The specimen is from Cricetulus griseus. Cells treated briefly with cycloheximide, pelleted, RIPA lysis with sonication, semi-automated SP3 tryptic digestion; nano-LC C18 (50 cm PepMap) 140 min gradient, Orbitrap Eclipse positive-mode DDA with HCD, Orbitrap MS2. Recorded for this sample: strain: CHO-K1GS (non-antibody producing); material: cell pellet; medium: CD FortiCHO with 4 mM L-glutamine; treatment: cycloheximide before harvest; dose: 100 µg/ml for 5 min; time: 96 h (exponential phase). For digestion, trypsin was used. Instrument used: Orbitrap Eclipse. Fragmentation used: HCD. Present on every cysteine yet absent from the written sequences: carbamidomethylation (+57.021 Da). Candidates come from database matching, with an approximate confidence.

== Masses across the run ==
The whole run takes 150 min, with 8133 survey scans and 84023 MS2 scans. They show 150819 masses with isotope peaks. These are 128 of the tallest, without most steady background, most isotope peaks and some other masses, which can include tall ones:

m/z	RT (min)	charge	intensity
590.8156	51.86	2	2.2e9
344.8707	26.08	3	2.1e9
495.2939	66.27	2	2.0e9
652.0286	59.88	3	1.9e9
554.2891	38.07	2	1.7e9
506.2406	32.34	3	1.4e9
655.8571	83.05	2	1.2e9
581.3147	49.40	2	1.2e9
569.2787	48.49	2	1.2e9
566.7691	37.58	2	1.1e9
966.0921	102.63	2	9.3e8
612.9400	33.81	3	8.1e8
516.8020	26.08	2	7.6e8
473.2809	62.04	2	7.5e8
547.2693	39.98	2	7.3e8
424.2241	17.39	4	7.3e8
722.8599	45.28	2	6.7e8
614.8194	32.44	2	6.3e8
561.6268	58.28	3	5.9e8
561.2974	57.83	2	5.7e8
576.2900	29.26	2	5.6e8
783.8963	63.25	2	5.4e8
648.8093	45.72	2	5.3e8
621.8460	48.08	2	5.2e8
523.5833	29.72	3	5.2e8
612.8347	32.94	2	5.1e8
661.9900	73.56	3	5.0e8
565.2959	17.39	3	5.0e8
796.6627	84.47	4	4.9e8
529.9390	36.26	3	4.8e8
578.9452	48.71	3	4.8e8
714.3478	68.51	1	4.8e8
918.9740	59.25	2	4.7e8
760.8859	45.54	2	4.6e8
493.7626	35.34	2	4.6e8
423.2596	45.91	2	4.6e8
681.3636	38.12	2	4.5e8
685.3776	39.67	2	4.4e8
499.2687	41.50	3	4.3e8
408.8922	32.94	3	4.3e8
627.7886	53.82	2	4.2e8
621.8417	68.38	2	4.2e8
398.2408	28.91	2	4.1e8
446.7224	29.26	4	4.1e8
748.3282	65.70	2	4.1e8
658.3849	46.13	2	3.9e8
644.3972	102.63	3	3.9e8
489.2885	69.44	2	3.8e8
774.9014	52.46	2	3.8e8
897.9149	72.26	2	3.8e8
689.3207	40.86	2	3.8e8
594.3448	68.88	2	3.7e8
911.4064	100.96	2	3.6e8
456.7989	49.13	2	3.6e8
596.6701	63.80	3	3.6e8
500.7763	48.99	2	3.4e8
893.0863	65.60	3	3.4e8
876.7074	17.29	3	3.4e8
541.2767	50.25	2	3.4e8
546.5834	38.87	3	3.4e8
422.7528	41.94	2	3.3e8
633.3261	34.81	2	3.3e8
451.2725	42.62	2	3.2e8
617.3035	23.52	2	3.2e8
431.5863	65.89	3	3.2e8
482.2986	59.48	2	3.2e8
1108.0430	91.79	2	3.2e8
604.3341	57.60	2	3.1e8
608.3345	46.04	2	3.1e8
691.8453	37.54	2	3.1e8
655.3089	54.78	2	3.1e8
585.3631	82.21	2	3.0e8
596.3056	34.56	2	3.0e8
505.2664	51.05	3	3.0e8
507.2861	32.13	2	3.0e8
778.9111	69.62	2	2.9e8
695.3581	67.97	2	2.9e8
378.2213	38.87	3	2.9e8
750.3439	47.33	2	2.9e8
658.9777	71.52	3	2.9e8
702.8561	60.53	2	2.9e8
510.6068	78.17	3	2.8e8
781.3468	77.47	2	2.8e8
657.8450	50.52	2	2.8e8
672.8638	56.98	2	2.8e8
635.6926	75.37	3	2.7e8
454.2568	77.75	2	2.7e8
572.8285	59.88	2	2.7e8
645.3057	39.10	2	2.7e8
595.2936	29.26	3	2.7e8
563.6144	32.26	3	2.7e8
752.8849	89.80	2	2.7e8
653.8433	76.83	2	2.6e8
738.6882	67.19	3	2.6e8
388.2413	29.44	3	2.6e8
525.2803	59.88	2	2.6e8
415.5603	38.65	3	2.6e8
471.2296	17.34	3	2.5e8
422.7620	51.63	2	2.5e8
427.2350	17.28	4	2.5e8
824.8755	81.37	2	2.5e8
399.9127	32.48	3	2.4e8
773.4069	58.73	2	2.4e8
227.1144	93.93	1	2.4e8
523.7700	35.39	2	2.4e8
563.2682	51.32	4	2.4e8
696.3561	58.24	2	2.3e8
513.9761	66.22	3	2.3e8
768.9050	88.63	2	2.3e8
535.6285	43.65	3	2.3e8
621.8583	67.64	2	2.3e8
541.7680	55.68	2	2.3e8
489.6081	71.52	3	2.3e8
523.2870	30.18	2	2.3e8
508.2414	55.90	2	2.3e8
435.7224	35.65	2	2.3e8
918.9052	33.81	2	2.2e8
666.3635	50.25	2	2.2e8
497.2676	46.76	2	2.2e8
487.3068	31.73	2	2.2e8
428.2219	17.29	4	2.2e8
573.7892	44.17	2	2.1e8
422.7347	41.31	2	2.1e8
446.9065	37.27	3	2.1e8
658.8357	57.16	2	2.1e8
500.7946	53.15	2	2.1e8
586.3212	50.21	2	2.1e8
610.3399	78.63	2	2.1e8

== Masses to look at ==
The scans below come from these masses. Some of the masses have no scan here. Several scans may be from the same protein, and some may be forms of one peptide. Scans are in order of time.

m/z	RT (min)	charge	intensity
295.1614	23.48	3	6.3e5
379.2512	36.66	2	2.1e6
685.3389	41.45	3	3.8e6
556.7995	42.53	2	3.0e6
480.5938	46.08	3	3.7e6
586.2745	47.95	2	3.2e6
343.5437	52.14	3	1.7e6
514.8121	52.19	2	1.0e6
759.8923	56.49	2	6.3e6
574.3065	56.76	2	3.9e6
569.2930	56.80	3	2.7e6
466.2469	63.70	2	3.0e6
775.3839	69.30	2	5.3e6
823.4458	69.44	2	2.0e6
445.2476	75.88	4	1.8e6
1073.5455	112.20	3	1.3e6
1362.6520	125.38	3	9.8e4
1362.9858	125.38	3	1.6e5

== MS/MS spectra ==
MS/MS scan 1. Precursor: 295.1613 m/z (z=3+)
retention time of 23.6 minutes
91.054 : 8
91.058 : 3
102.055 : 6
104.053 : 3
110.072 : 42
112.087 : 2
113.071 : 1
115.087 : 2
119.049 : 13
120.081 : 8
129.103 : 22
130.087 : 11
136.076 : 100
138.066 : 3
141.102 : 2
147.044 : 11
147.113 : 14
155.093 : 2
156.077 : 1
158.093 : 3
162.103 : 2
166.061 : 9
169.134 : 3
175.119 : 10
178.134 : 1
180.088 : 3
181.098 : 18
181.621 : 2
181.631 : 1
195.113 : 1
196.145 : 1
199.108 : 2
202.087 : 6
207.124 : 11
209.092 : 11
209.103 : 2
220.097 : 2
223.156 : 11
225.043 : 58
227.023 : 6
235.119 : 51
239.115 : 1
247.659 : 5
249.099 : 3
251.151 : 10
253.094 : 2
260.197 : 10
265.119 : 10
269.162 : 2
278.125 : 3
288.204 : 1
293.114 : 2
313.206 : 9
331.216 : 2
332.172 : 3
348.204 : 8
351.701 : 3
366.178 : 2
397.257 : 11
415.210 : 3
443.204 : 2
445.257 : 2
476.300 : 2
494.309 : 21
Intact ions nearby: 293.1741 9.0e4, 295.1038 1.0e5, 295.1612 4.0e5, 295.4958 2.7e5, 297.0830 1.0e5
Annotated peaks:
- y1 +K, 147.113
- y2 +I, 260.197
- y3 +H, 397.257
- y4 +P, 494.309
- y4^2, 247.659
- b2 +YE, 293.114
- y1-H2O, 129.103
- y1-NH3, 130.087
- y4-H2O, 476.300
- y6-H2O^2, 351.701
- a2, 265.119
- internal PPH, 332.172
- internal PHI, 348.204
- internal PPHI, 445.257
- imm(E), 102.055
- imm(H), 110.072
- imm(Y), 136.076
Best hit: YEPPHIK - 0.98
Source protein: Structural maintenance of chromosomes protein (Smc1a, G3H7U2)

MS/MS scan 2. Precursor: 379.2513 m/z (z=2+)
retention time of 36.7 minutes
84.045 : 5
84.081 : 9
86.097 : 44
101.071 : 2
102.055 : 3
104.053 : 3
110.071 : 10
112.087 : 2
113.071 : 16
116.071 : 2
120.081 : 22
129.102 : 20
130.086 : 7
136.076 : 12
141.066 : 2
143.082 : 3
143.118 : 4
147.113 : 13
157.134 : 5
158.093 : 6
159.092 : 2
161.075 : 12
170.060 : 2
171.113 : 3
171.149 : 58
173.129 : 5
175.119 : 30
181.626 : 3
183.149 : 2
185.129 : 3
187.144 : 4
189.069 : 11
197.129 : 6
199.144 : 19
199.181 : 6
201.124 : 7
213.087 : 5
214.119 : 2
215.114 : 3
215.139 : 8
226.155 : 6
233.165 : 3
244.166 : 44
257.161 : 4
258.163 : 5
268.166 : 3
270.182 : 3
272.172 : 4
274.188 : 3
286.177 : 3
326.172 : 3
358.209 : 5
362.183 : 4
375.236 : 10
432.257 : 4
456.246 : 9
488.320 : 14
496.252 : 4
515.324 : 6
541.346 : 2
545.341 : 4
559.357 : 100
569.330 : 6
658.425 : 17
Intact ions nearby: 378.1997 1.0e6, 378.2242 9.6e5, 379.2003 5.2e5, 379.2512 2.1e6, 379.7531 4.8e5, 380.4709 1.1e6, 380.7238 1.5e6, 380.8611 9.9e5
Annotated peaks:
- y1 +R, 175.119
- y2 +V, 274.188
- y3 +T, 375.236
- y4 +L, 488.320
- y5 +A, 559.357
- y6 +V, 658.425
- b2 +VV, 199.144
- b3 +A, 270.182
- y1-NH3, 158.093
- y2-NH3, 257.161
- y3-NH3, 358.209
- y5-H2O, 541.346
- a2, 171.149
- internal VA-CO, 143.118
- internal AL-CO, 157.134
- internal VA, 171.113
- internal TV-CO, 173.129
- internal AL, 185.129
- internal LT-CO, 187.144
- internal LT-H2O, 197.129
- internal TV, 201.124
- internal LT, 215.139
- internal ALT-H2O, 268.166
- internal ALT, 286.177
- imm(L/I), 86.097
- imm(R-NH3), 112.087
Best hit: VVALTVR - 0.99
Source protein: Small ribosomal subunit protein uS15m (Mrps15, A0A9J7GMX5)

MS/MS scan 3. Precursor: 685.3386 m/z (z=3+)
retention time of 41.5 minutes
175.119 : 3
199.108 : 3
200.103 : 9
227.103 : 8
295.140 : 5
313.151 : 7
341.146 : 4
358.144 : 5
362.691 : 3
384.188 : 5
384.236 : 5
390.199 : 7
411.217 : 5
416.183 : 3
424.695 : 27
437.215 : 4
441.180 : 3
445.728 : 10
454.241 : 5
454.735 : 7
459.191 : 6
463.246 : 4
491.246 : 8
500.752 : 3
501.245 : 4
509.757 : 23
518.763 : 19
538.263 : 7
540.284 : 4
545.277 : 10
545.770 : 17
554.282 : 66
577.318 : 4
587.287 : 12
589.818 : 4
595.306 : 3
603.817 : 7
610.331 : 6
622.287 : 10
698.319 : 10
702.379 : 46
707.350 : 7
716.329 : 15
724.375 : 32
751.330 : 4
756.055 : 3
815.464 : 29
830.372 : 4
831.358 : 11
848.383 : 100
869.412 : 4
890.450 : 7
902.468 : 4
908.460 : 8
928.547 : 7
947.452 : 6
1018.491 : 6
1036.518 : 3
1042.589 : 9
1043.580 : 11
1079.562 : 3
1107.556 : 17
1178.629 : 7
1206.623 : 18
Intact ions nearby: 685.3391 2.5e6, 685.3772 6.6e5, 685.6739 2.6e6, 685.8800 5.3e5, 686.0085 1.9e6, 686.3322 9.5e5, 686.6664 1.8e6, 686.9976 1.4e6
Annotated peaks:
- y3 +KEN, 390.199
- y4 +T, 491.246
- y5 +M, 622.287
- y6 +E, 751.330
- y7 +P, 848.383
- y7^2, 424.695
- y8 +V, 947.452
- y9 +A, 1018.491
- b3 +QRV, 384.236
- b5 +PE, 610.331
- b6 +N, 724.375
- b6^2, 362.691
- b7^2 +P, 411.217
- b8 +S, 908.460
- b8^2, 454.735
- b9 +Q, 1036.518
- b9^2, 518.763
- b10 +A, 1107.556
- b10^2, 554.282
- b11 +V, 1206.623
- b11^2, 603.817
- y7-H2O, 830.372
- y7-NH3, 831.358
- y7-NH3^2, 416.183
- b6-NH3, 707.350
- b8-H2O, 890.450
- b8-H2O^2, 445.728
- b10-H2O^2, 545.277
- b10-NH3^2, 545.770
- b11-NH3^2, 595.306
- a10, 1079.562
- a11, 1178.629
- internal PE-CO, 199.108
- internal QA, 200.103
- internal PE, 227.103
- internal PSQ-H2O, 295.140
- internal PSQ, 313.151
- internal PEN, 341.146
- internal PEM, 358.144
- internal PSQA, 384.188
- internal PEMT, 459.191
- internal PEMTK, 587.287
- internal PEMTKE, 716.329
Best hit: QRVPENPSQAVPEMTKEN - 0.99
Source protein: Small ribosomal subunit protein uS15m (Mrps15, A0A9J7GMX5)

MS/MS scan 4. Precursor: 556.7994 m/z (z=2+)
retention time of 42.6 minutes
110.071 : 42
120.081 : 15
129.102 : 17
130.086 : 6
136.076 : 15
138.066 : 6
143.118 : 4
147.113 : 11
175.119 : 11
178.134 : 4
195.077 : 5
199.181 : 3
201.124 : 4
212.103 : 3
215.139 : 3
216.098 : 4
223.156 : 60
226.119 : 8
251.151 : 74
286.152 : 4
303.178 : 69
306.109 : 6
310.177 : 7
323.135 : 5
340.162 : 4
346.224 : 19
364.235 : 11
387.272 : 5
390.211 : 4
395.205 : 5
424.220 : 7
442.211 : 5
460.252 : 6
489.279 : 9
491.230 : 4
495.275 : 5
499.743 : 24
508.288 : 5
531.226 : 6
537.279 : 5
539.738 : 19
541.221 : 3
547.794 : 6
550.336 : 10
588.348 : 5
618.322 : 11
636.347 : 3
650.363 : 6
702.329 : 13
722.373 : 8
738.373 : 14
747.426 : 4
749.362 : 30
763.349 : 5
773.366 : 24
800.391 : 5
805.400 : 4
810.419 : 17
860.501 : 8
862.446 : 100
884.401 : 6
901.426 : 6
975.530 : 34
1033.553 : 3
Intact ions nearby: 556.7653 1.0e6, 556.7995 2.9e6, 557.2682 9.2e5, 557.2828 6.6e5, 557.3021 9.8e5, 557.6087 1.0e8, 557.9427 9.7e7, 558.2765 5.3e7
Annotated peaks:
- y1 +R, 175.119
- y2 +Q, 303.178
- y5 +SID, 618.322
- y6 +M, 749.362
- y7 +L, 862.446
- y8 +L, 975.530
- b2 +HL, 251.151
- b3 +L, 364.235
- b4 +M, 495.275
- b7 +SID, 810.419
- y2-NH3, 286.152
- b3-H2O, 346.224
- a2, 223.156
- precursor-H2O^2, 547.794
- internal SI, 201.124
- imm(H), 110.071
Best hit: HLLMSIDQR - 0.99
Source protein: Small ribosomal subunit protein uS15m (Mrps15, A0A9J7GMX5)
Probable co-eluting peptide: PGHLQEGFGCVVTNR [z=3] - y3 390.211, y4 489.279, y5 588.348, y7 805.400

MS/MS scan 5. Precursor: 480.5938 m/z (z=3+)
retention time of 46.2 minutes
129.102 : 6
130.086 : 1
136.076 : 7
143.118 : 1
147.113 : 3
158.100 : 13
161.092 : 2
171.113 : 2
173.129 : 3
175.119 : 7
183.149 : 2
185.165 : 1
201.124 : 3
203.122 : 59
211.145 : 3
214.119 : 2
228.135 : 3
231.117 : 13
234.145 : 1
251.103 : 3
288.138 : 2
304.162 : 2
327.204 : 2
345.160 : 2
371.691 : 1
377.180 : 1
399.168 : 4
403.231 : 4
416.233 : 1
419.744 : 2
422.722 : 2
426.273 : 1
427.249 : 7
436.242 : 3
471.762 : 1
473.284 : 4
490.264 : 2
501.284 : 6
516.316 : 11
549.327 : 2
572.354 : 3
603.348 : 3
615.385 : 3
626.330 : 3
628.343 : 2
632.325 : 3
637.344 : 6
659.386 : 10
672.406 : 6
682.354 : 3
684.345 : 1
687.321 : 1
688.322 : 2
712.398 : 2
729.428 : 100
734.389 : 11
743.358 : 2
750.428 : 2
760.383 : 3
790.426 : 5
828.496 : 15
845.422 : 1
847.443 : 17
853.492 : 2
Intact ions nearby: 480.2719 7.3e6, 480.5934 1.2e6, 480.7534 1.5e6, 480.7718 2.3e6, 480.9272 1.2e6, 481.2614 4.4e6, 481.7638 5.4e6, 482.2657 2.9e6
Annotated peaks:
- y1 +K, 147.113
- y2 +S, 234.145
- y4 +TT, 436.242
- y5 +I, 549.327
- y1-H2O, 129.102
- y1-NH3, 130.086
- imm(Y), 136.076
Best hit: IEKLDEYITTSK - 0.90
Source protein: Structural maintenance of chromosomes protein (Smc1a, G3H7U2)
Probable co-eluting peptide: MVGGVLVER [z=2] - y1 175.119, b2 231.117, b3 288.138, y2 304.162, b4 345.160, y3 403.231, y4 516.316, y5 615.385, y6 672.406, y7 729.428, y8 828.496

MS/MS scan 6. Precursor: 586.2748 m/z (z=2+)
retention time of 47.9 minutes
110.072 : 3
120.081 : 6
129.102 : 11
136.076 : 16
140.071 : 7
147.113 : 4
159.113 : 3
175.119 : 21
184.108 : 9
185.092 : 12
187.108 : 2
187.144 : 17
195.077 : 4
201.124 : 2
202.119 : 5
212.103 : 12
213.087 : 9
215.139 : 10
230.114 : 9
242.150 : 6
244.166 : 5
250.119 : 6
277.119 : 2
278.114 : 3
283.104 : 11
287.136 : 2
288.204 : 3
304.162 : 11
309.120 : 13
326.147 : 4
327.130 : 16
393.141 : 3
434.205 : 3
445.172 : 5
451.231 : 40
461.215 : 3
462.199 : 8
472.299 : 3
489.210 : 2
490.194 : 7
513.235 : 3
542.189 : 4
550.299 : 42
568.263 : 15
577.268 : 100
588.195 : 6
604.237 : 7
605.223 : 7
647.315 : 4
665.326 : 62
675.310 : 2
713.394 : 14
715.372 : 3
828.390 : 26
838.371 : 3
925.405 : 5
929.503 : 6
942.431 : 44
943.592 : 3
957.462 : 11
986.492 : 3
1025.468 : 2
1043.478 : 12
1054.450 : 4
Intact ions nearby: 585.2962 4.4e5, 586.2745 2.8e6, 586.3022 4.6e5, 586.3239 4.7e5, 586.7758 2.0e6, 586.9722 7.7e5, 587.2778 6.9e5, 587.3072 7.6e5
Annotated peaks:
- y1 +R, 175.119
- y2 +E, 304.162
- y3 +F, 451.231
- y4 +V, 550.299
- y5 +D, 665.326
- y6 +Y, 828.390
- y7 +N, 942.431
- y8 +T, 1043.478
- b2 +QT, 230.114
- y2-NH3, 287.136
- y3-NH3, 434.205
- y5-H2O, 647.315
- y7-NH3, 925.405
- y8-H2O, 1025.468
- y8-H2O^2, 513.235
- b2-H2O, 212.103
- b2-NH3, 213.087
- b3-H2O, 326.147
- b3-NH3, 327.130
- b4-H2O, 489.210
- b4-NH3, 490.194
- b5-H2O, 604.237
- b5-NH3, 605.223
- a2, 202.119
- precursor-H2O^2, 577.268
- internal NY-CO, 250.119
- internal FE, 277.119
- internal NY, 278.114
- internal NYD, 393.141
- imm(F), 120.081
- imm(Y), 136.076
Best hit: QTNYDVFER - 0.99
Source protein: Small ribosomal subunit protein uS15m (Mrps15, A0A9J7GMX5)

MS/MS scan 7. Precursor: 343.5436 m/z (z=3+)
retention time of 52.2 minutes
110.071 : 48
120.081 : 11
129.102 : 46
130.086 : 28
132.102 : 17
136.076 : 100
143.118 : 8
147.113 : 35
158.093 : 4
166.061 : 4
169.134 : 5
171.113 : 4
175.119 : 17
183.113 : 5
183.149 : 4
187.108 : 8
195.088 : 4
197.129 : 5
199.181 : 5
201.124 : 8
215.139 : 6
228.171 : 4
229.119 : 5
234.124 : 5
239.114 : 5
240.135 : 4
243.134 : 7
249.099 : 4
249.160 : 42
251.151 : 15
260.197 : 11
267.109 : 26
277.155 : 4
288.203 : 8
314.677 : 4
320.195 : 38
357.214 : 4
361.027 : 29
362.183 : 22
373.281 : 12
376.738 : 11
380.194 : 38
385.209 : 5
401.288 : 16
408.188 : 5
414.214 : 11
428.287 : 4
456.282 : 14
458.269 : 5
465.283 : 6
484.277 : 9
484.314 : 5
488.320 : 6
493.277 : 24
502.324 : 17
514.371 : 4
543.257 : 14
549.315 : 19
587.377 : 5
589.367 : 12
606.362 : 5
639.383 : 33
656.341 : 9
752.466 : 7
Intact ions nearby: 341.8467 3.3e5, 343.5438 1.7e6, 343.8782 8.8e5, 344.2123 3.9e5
Annotated peaks:
- y1 +K, 147.113
- y2 +L, 260.197
- y3 +L, 373.281
- y4 +E, 502.324
- y5 +H, 639.383
- y5^2, 320.195
- y6 +L, 752.466
- y6^2, 376.738
- y7^2 +Y, 458.269
- b2 +LY, 277.155
- b5 +LHE, 656.341
- y1-H2O, 129.102
- y1-NH3, 130.086
- y4-H2O, 484.314
- a2, 249.160
- internal EL-CO, 215.139
- internal HE-CO, 239.114
- internal EL, 243.134
- internal HE-H2O, 249.099
- internal LH, 251.151
- internal HE, 267.109
- internal LHE-H2O, 362.183
- internal LHE, 380.194
- internal YLH, 414.214
- internal LHEL, 493.277
- internal YLHE, 543.257
- imm(H), 110.071
- imm(Y), 136.076
Best hit: LYLHELLK - 0.99
Source protein: Transmembrane protein 199 (Tmem199, A0A3L7GMI0)

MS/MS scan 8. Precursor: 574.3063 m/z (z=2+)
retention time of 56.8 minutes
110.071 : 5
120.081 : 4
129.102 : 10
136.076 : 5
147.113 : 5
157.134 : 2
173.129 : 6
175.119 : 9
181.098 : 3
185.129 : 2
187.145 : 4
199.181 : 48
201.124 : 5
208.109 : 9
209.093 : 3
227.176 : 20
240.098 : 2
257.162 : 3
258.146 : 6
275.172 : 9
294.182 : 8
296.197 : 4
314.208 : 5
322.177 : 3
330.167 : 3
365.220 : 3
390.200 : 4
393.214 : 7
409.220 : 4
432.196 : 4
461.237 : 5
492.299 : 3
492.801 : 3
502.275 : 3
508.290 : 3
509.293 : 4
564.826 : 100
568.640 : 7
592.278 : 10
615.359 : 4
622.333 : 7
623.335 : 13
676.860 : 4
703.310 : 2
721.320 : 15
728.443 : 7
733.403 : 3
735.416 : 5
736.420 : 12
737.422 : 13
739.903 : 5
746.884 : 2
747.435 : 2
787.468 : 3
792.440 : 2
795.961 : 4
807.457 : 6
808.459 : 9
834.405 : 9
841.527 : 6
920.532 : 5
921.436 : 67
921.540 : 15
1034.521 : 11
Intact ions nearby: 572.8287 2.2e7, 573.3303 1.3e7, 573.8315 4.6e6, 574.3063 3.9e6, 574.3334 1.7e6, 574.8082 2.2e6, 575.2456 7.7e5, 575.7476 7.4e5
Annotated peaks:
- y1 +K, 147.113
- y2 +Q, 275.172
- y3 +D, 390.200
- y4 +A, 461.237
- y5 +M, 592.278
- y6 +E, 721.320
- y7 +L, 834.405
- y8 +S, 921.436
- y9 +L, 1034.521
- b2 +IL, 227.176
- b3 +S, 314.208
- y1-H2O, 129.102
- y2-H2O, 257.162
- y2-NH3, 258.146
- y6-H2O, 703.310
- b3-H2O, 296.197
- a2, 199.181
- internal SLE, 330.167
Best hit: ILSLEMADQK - 0.99
Source protein: Small ribosomal subunit protein uS15m (Mrps15, A0A9J7GMX5)
Probable co-eluting peptide: QPLALNVAYR [z=2] - y1 175.119, y3 409.220, y4 508.290, y5 622.333, y6 735.416

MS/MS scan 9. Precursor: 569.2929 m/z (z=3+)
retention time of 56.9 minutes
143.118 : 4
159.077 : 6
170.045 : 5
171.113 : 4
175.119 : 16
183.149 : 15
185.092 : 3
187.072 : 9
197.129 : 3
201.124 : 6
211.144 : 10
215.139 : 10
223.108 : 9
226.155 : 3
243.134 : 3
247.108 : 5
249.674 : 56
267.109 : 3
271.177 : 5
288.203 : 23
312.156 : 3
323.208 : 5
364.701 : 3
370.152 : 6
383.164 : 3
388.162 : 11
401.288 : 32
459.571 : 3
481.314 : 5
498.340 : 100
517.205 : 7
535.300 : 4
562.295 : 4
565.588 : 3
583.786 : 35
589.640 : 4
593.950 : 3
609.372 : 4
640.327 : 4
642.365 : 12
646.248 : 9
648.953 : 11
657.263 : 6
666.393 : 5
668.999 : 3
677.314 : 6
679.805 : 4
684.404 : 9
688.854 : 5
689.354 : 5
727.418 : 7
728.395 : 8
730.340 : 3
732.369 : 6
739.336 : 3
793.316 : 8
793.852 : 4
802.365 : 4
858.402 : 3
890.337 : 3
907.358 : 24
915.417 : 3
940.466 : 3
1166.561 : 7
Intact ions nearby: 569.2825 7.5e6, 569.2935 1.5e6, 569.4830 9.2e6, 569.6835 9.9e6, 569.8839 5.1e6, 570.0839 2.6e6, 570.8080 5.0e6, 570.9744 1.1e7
Annotated peaks:
- y1 +R, 175.119
- y7, 940.466
- y9 +PE, 1166.561
- y9^2, 583.786
- y10^2 +L, 640.327
- y11^2 +P, 688.854
- y11^3, 459.571
- y12^2 +S, 732.369
- b2 +EL, 243.134
- b3-H2O, 312.156
- a2, 215.139
- y11^2 M+1, 689.354
Best hit: ELSPLPECYLSNKR - 0.90
Source protein: Fat storage-inducing transmembrane protein 2 (Fitm2, G3I0T0)

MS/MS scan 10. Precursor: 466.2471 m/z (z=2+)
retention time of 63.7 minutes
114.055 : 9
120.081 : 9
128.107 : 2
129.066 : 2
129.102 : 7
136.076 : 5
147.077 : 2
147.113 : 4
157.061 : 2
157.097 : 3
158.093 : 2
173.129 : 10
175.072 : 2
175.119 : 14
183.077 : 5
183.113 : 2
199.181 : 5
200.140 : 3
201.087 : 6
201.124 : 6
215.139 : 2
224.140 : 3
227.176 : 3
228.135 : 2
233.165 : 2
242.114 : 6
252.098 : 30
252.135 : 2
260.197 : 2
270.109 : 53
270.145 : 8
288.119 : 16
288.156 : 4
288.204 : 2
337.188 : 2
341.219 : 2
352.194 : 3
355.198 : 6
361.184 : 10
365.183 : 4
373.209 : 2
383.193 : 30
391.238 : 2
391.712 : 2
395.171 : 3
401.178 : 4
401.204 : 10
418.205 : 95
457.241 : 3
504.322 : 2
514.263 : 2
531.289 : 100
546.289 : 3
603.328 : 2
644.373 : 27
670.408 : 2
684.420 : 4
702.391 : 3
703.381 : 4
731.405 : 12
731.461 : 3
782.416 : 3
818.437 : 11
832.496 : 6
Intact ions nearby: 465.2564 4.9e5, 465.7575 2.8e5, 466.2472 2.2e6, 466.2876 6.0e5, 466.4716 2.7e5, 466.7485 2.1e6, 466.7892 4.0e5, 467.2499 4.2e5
Annotated peaks:
- y1 +R, 175.119
- y3 +GE, 361.184
- y4 +G, 418.205
- y5 +L, 531.289
- y6 +L, 644.373
- y7 +S, 731.405
- y8 +S, 818.437
- b1 +(ac)-A, 114.055
- b2 +S, 201.087
- b3 +S, 288.119
- b4 +L, 401.204
- y1-NH3, 158.093
- y4-NH3, 401.178
- y5-NH3, 514.263
- b2-H2O, 183.077
- b3-H2O, 270.109
- b4-H2O, 383.193
- a4, 373.209
- precursor-H2O^2, 457.241
- internal SS-CO, 147.077
- internal SS-H2O, 157.061
- internal SL-CO, 173.129
- internal SS, 175.072
- internal SL-H2O, 183.113
- internal LL-CO, 199.181
- internal SL, 201.124
- internal LL, 227.176
- internal LGG, 228.135
- internal SSL-H2O, 270.145
- internal SSL, 288.156
- internal LLGG, 341.219
Best hit: (ac)-ASSLLGGER - 0.99
Source protein: Transmembrane protein 199 (Tmem199, A0A3L7GMI0)

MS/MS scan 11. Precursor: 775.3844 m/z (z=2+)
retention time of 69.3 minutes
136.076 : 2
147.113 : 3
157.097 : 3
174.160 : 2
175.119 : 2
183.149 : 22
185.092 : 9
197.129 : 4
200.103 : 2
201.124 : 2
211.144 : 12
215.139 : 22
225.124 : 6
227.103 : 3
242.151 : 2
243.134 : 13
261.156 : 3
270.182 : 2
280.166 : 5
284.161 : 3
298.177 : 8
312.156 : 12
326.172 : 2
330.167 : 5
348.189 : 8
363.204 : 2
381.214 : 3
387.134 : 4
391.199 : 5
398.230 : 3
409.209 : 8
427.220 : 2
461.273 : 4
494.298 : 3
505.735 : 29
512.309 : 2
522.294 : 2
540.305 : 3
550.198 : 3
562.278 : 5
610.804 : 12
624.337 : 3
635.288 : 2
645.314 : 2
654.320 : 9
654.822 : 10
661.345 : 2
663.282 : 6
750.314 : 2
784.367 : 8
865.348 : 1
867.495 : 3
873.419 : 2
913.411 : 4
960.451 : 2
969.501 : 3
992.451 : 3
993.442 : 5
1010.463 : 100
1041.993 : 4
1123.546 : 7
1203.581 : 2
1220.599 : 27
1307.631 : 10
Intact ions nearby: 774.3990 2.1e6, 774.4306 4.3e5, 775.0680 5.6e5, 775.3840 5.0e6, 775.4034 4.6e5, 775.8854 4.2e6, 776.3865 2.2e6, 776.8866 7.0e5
Relative to scan 9, the neutral mass is about 156.10 Da lighter. Recurring here: that scan's b2. Moved by the same mass, divided by the ion's charge: that scan's y7 to 784.367 (y6 here), y9 to 1010.463 (y8 here), y9^2 to 505.735 (y8^2 here), y10^2 to 562.278 (y9^2 here), y11^2 to 610.804 (y10^2 here).
Annotated peaks:
- y1 +K, 147.113
- y2 +N, 261.156
- y3 +S, 348.189
- y4 +L, 461.273
- y5 +Y, 624.337
- y6 +C, 784.367
- y7 +E, 913.411
- y8 +P, 1010.463
- y8^2, 505.735
- y9 +L, 1123.546
- y9^2, 562.278
- y10 +P, 1220.599
- y10^2, 610.804
- y11 +S, 1307.631
- y11^2, 654.320
- b2 +EL, 243.134
- b3 +S, 330.167
- b4 +P, 427.220
- b5 +L, 540.305
- y8-H2O, 992.451
- y8-NH3, 993.442
- y10-NH3, 1203.581
- y11-H2O^2, 645.314
- b2-H2O, 225.124
- b3-H2O, 312.156
- b4-H2O, 409.209
- b5-H2O, 522.294
- a2, 215.139
- a5, 512.309
- internal SP-CO, 157.097
- internal PL-CO, 183.149
- internal SP, 185.092
- internal LS, 201.124
- internal PL, 211.144
- internal PE, 227.103
- internal LSP-H2O, 280.166
- internal LSP, 298.177
- internal PEC, 387.134
- internal PECY, 550.198
- internal PECYL, 663.282
- internal PECYLS, 750.314
- imm(Y), 136.076
- y11^2 M+1, 654.822
Best hit: ELSPLPECYLSNK - 0.99
Source protein: Fat storage-inducing transmembrane protein 2 (Fitm2, G3I0T0)

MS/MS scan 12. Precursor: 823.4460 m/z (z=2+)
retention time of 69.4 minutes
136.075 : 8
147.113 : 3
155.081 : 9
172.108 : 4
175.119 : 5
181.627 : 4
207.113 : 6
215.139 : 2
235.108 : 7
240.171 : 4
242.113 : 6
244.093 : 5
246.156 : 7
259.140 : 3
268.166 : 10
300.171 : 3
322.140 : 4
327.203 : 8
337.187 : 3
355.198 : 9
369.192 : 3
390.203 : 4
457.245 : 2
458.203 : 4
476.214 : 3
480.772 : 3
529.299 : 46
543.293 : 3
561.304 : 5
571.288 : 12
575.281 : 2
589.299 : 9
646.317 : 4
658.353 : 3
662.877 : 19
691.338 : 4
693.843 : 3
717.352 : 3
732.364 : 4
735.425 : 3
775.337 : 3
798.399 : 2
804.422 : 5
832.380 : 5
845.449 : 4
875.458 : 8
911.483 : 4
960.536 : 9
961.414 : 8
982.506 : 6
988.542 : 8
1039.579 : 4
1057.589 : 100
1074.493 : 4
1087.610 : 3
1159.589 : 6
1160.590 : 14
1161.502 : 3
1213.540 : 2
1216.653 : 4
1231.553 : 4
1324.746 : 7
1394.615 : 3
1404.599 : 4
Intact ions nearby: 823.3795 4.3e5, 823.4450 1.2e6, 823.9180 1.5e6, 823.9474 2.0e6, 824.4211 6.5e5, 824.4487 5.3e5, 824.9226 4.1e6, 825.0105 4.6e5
Annotated peaks:
- y1 +K, 147.113
- y7, 735.425
- y9 +PQ, 960.536
- y9^2, 480.772
- y10 +P, 1057.589
- y10^2, 529.299
- y13 +PGL, 1324.746
- y13^2, 662.877
- b2 +SF, 235.108
- b3 +S, 322.140
- b5 +PG, 476.214
- b6 +L, 589.299
- y10-H2O, 1039.579
- b5-H2O, 458.203
- b6-H2O, 571.288
- a2, 207.113
- a6, 561.304
- internal PG, 155.081
- internal LT, 215.139
- internal SPG, 242.113
- internal PGL, 268.166
- internal SPGL, 355.198
Best hit: SFSPGLPPQSSSLTLK - 0.90
Source protein: Fat storage-inducing transmembrane protein 2 (Fitm2, G3I0T0)

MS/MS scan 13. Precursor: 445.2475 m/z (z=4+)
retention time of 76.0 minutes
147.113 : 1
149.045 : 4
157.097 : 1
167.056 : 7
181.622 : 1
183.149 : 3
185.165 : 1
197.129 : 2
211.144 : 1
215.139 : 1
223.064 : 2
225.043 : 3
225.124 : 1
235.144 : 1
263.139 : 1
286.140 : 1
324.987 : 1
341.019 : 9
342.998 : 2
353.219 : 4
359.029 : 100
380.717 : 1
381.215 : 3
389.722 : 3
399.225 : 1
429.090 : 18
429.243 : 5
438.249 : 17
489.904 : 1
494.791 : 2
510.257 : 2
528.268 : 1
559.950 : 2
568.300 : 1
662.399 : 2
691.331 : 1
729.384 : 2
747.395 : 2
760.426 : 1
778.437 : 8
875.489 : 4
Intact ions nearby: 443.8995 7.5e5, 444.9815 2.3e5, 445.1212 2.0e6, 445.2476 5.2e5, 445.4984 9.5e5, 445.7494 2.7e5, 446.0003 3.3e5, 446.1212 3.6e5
Annotated peaks:
- y1 +K, 147.113
- y4 +HFH, 568.300
- y6 +PL, 778.437
- y6^2, 389.722
- y7 +P, 875.489
- y7^2, 438.249
- y8^2 +L, 494.791
- b4, 399.225
- b5 +E, 528.268
- b6 +Y, 691.331
- b2-H2O, 225.124
- b4-H2O, 381.215
- b5-H2O, 510.257
- a2, 215.139
- internal GVE, 286.140
- internal PPLHFH, 729.384
Best hit: ELGVEYVLPPLHFHK - 0.99
Source protein: Small ribosomal subunit protein uS15m (Mrps15, A0A9J7GMX5)

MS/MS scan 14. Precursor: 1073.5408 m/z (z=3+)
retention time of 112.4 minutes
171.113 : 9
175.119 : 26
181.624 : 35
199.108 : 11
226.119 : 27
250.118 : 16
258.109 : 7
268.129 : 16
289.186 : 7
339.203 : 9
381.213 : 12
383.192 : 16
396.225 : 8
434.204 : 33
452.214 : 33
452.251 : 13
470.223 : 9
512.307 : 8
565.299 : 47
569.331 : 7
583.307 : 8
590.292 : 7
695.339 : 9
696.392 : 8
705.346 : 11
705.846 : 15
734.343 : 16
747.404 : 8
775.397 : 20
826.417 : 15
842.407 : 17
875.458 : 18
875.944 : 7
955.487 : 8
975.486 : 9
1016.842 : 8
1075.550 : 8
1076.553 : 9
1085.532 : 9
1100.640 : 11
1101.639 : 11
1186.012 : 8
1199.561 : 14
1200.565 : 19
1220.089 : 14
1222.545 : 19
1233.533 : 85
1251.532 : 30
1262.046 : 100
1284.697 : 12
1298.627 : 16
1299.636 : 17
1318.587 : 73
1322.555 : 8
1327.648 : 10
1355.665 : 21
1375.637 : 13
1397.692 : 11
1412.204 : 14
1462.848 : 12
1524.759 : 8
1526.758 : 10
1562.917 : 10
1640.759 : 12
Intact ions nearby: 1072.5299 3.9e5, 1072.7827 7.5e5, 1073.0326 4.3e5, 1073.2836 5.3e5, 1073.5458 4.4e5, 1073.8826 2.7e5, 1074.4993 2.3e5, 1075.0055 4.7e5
Annotated peaks:
- y3 +AAK, 289.186
- y4 +Y, 452.251
- y6 +NE, 695.339
- y7 +F, 842.407
- y8 +I, 955.487
- y10 +DE, 1199.561
- y11 +V, 1298.627
- y12 +V, 1397.692
- y22^2, 1220.089
- y25^2 +GTL, 1355.665
- y26^2 +L, 1412.204
- y28^2 +PQ, 1524.759
- y28^3, 1016.842
- b2 +GL, 171.113
- b4 +PQ, 396.225
- y15-NH3^2, 875.944
- y10 M+1, 1200.565
- y11 M+1, 1299.636
Best hit: GLPQLGTLGAGN(deam)HYAEIQVVDEIFNEYAAK - 0.60; GLPQLGTLGAGNHYAEIQ(deam)VVDEIFNEYAAK - 0.25
Same sequence; the site is what is uncertain.
Source protein: RNA-splicing ligase RtcB homolog (Rtcb, A0A061IPK2)

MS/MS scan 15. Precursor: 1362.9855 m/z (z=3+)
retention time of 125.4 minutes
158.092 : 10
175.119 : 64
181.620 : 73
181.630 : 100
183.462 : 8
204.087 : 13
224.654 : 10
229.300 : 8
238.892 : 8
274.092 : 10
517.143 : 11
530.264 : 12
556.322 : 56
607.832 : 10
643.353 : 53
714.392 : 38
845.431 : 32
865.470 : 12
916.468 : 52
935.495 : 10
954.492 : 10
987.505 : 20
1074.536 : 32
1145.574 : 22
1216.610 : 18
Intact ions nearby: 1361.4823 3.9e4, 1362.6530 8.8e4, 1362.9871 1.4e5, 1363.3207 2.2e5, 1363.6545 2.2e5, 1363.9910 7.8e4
Annotated peaks:
- y1 +R, 175.119
- y6, 556.322
- y7 +S, 643.353
- y8 +A, 714.392
- y9 +M, 845.431
- y10 +A, 916.468
- y11 +A, 987.505
- y12 +S, 1074.536
- y13 +A, 1145.574
- y14 +A, 1216.610
- b4, 530.264
- y1-NH3, 158.092
Best hit: EWLTPAALQSSVSQELQDELEEAEDAAASAAMASPAAAAR at M+1 - 0.90
Source protein: Deubiquitinase DESI2 (Desi2, A0A8C2N4I0)

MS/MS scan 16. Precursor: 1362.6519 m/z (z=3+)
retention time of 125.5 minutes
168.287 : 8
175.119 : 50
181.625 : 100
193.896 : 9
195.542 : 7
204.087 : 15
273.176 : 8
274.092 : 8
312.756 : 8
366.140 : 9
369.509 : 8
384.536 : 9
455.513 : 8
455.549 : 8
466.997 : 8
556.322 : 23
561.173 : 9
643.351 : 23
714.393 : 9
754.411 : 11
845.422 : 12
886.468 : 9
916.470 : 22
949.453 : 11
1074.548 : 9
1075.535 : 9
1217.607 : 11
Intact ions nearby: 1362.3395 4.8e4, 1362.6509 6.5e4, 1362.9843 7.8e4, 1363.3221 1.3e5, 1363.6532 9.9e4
Annotated peaks:
- y1 +R, 175.119
- y6, 556.322
- y7 +S, 643.351
- y8 +A, 714.393
- y9 +M, 845.422
- y10 +A, 916.470
- y12 +SA, 1074.548
Best hit: EWLTPAALQSSVSQELQDELEEAEDAAASAAMASPAAAAR - 0.60
Source protein: Deubiquitinase DESI2 (Desi2, A0A8C2N4I0), if the peptide is right

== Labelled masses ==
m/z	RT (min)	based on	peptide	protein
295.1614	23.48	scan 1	YEPPHIK	Smc1a
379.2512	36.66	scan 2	VVALTVR	Mrps15
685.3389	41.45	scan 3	QRVPENPSQAVPEMTKEN	Mrps15
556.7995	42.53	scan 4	HLLMSIDQR	Mrps15
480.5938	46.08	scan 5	IEKLDEYITTSK	Smc1a
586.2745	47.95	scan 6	QTNYDVFER	Mrps15
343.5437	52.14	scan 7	LYLHELLK	Tmem199
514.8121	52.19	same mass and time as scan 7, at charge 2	LYLHELLK	Tmem199
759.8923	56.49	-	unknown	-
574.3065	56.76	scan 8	ILSLEMADQK	Mrps15
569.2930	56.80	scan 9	ELSPLPECYLSNKR	Fitm2
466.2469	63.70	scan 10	(ac)-ASSLLGGER	Tmem199
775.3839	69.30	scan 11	ELSPLPECYLSNK	Fitm2
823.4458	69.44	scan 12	SFSPGLPPQSSSLTLK	Fitm2
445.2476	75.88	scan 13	ELGVEYVLPPLHFHK	Mrps15
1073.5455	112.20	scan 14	GLPQLGTLGAGN(deam)HYAEIQVVDEIFNEYAAK (site uncertain)	Rtcb
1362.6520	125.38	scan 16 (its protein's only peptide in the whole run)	EWLTPAALQSSVSQELQDELEEAEDAAASAAMASPAAAAR (uncertain)	Desi2, if the peptide is right (rests on one peptide)
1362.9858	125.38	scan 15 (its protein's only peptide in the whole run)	EWLTPAALQSSVSQELQDELEEAEDAAASAAMASPAAAAR at M+1	Desi2 (rests on one peptide)

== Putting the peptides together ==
- Scans 1 and 5: 2 peptides of Structural maintenance of chromosomes protein (Smc1a, G3H7U2). These scans cover residues 435-446 and 600-606 of its 1233 residues.
- Scans 2, 3, 4, 6, 8 and 13: 6 peptides of Small ribosomal subunit protein uS15m (Mrps15, A0A9J7GMX5). These scans cover residues 117-126, 154-160, 180-188, 197-205, 209-223 and 265-282 of its 282 residues.
- Scans 7 and 10: 2 peptides of Transmembrane protein 199 (Tmem199, A0A3L7GMI0). These scans cover residues 2-10 and 74-81 of its 208 residues.
- Scans 9, 11 and 12: 3 peptides of Fat storage-inducing transmembrane protein 2 (Fitm2, G3I0T0). These scans cover residues 40-53 and 241-256 of its 262 residues.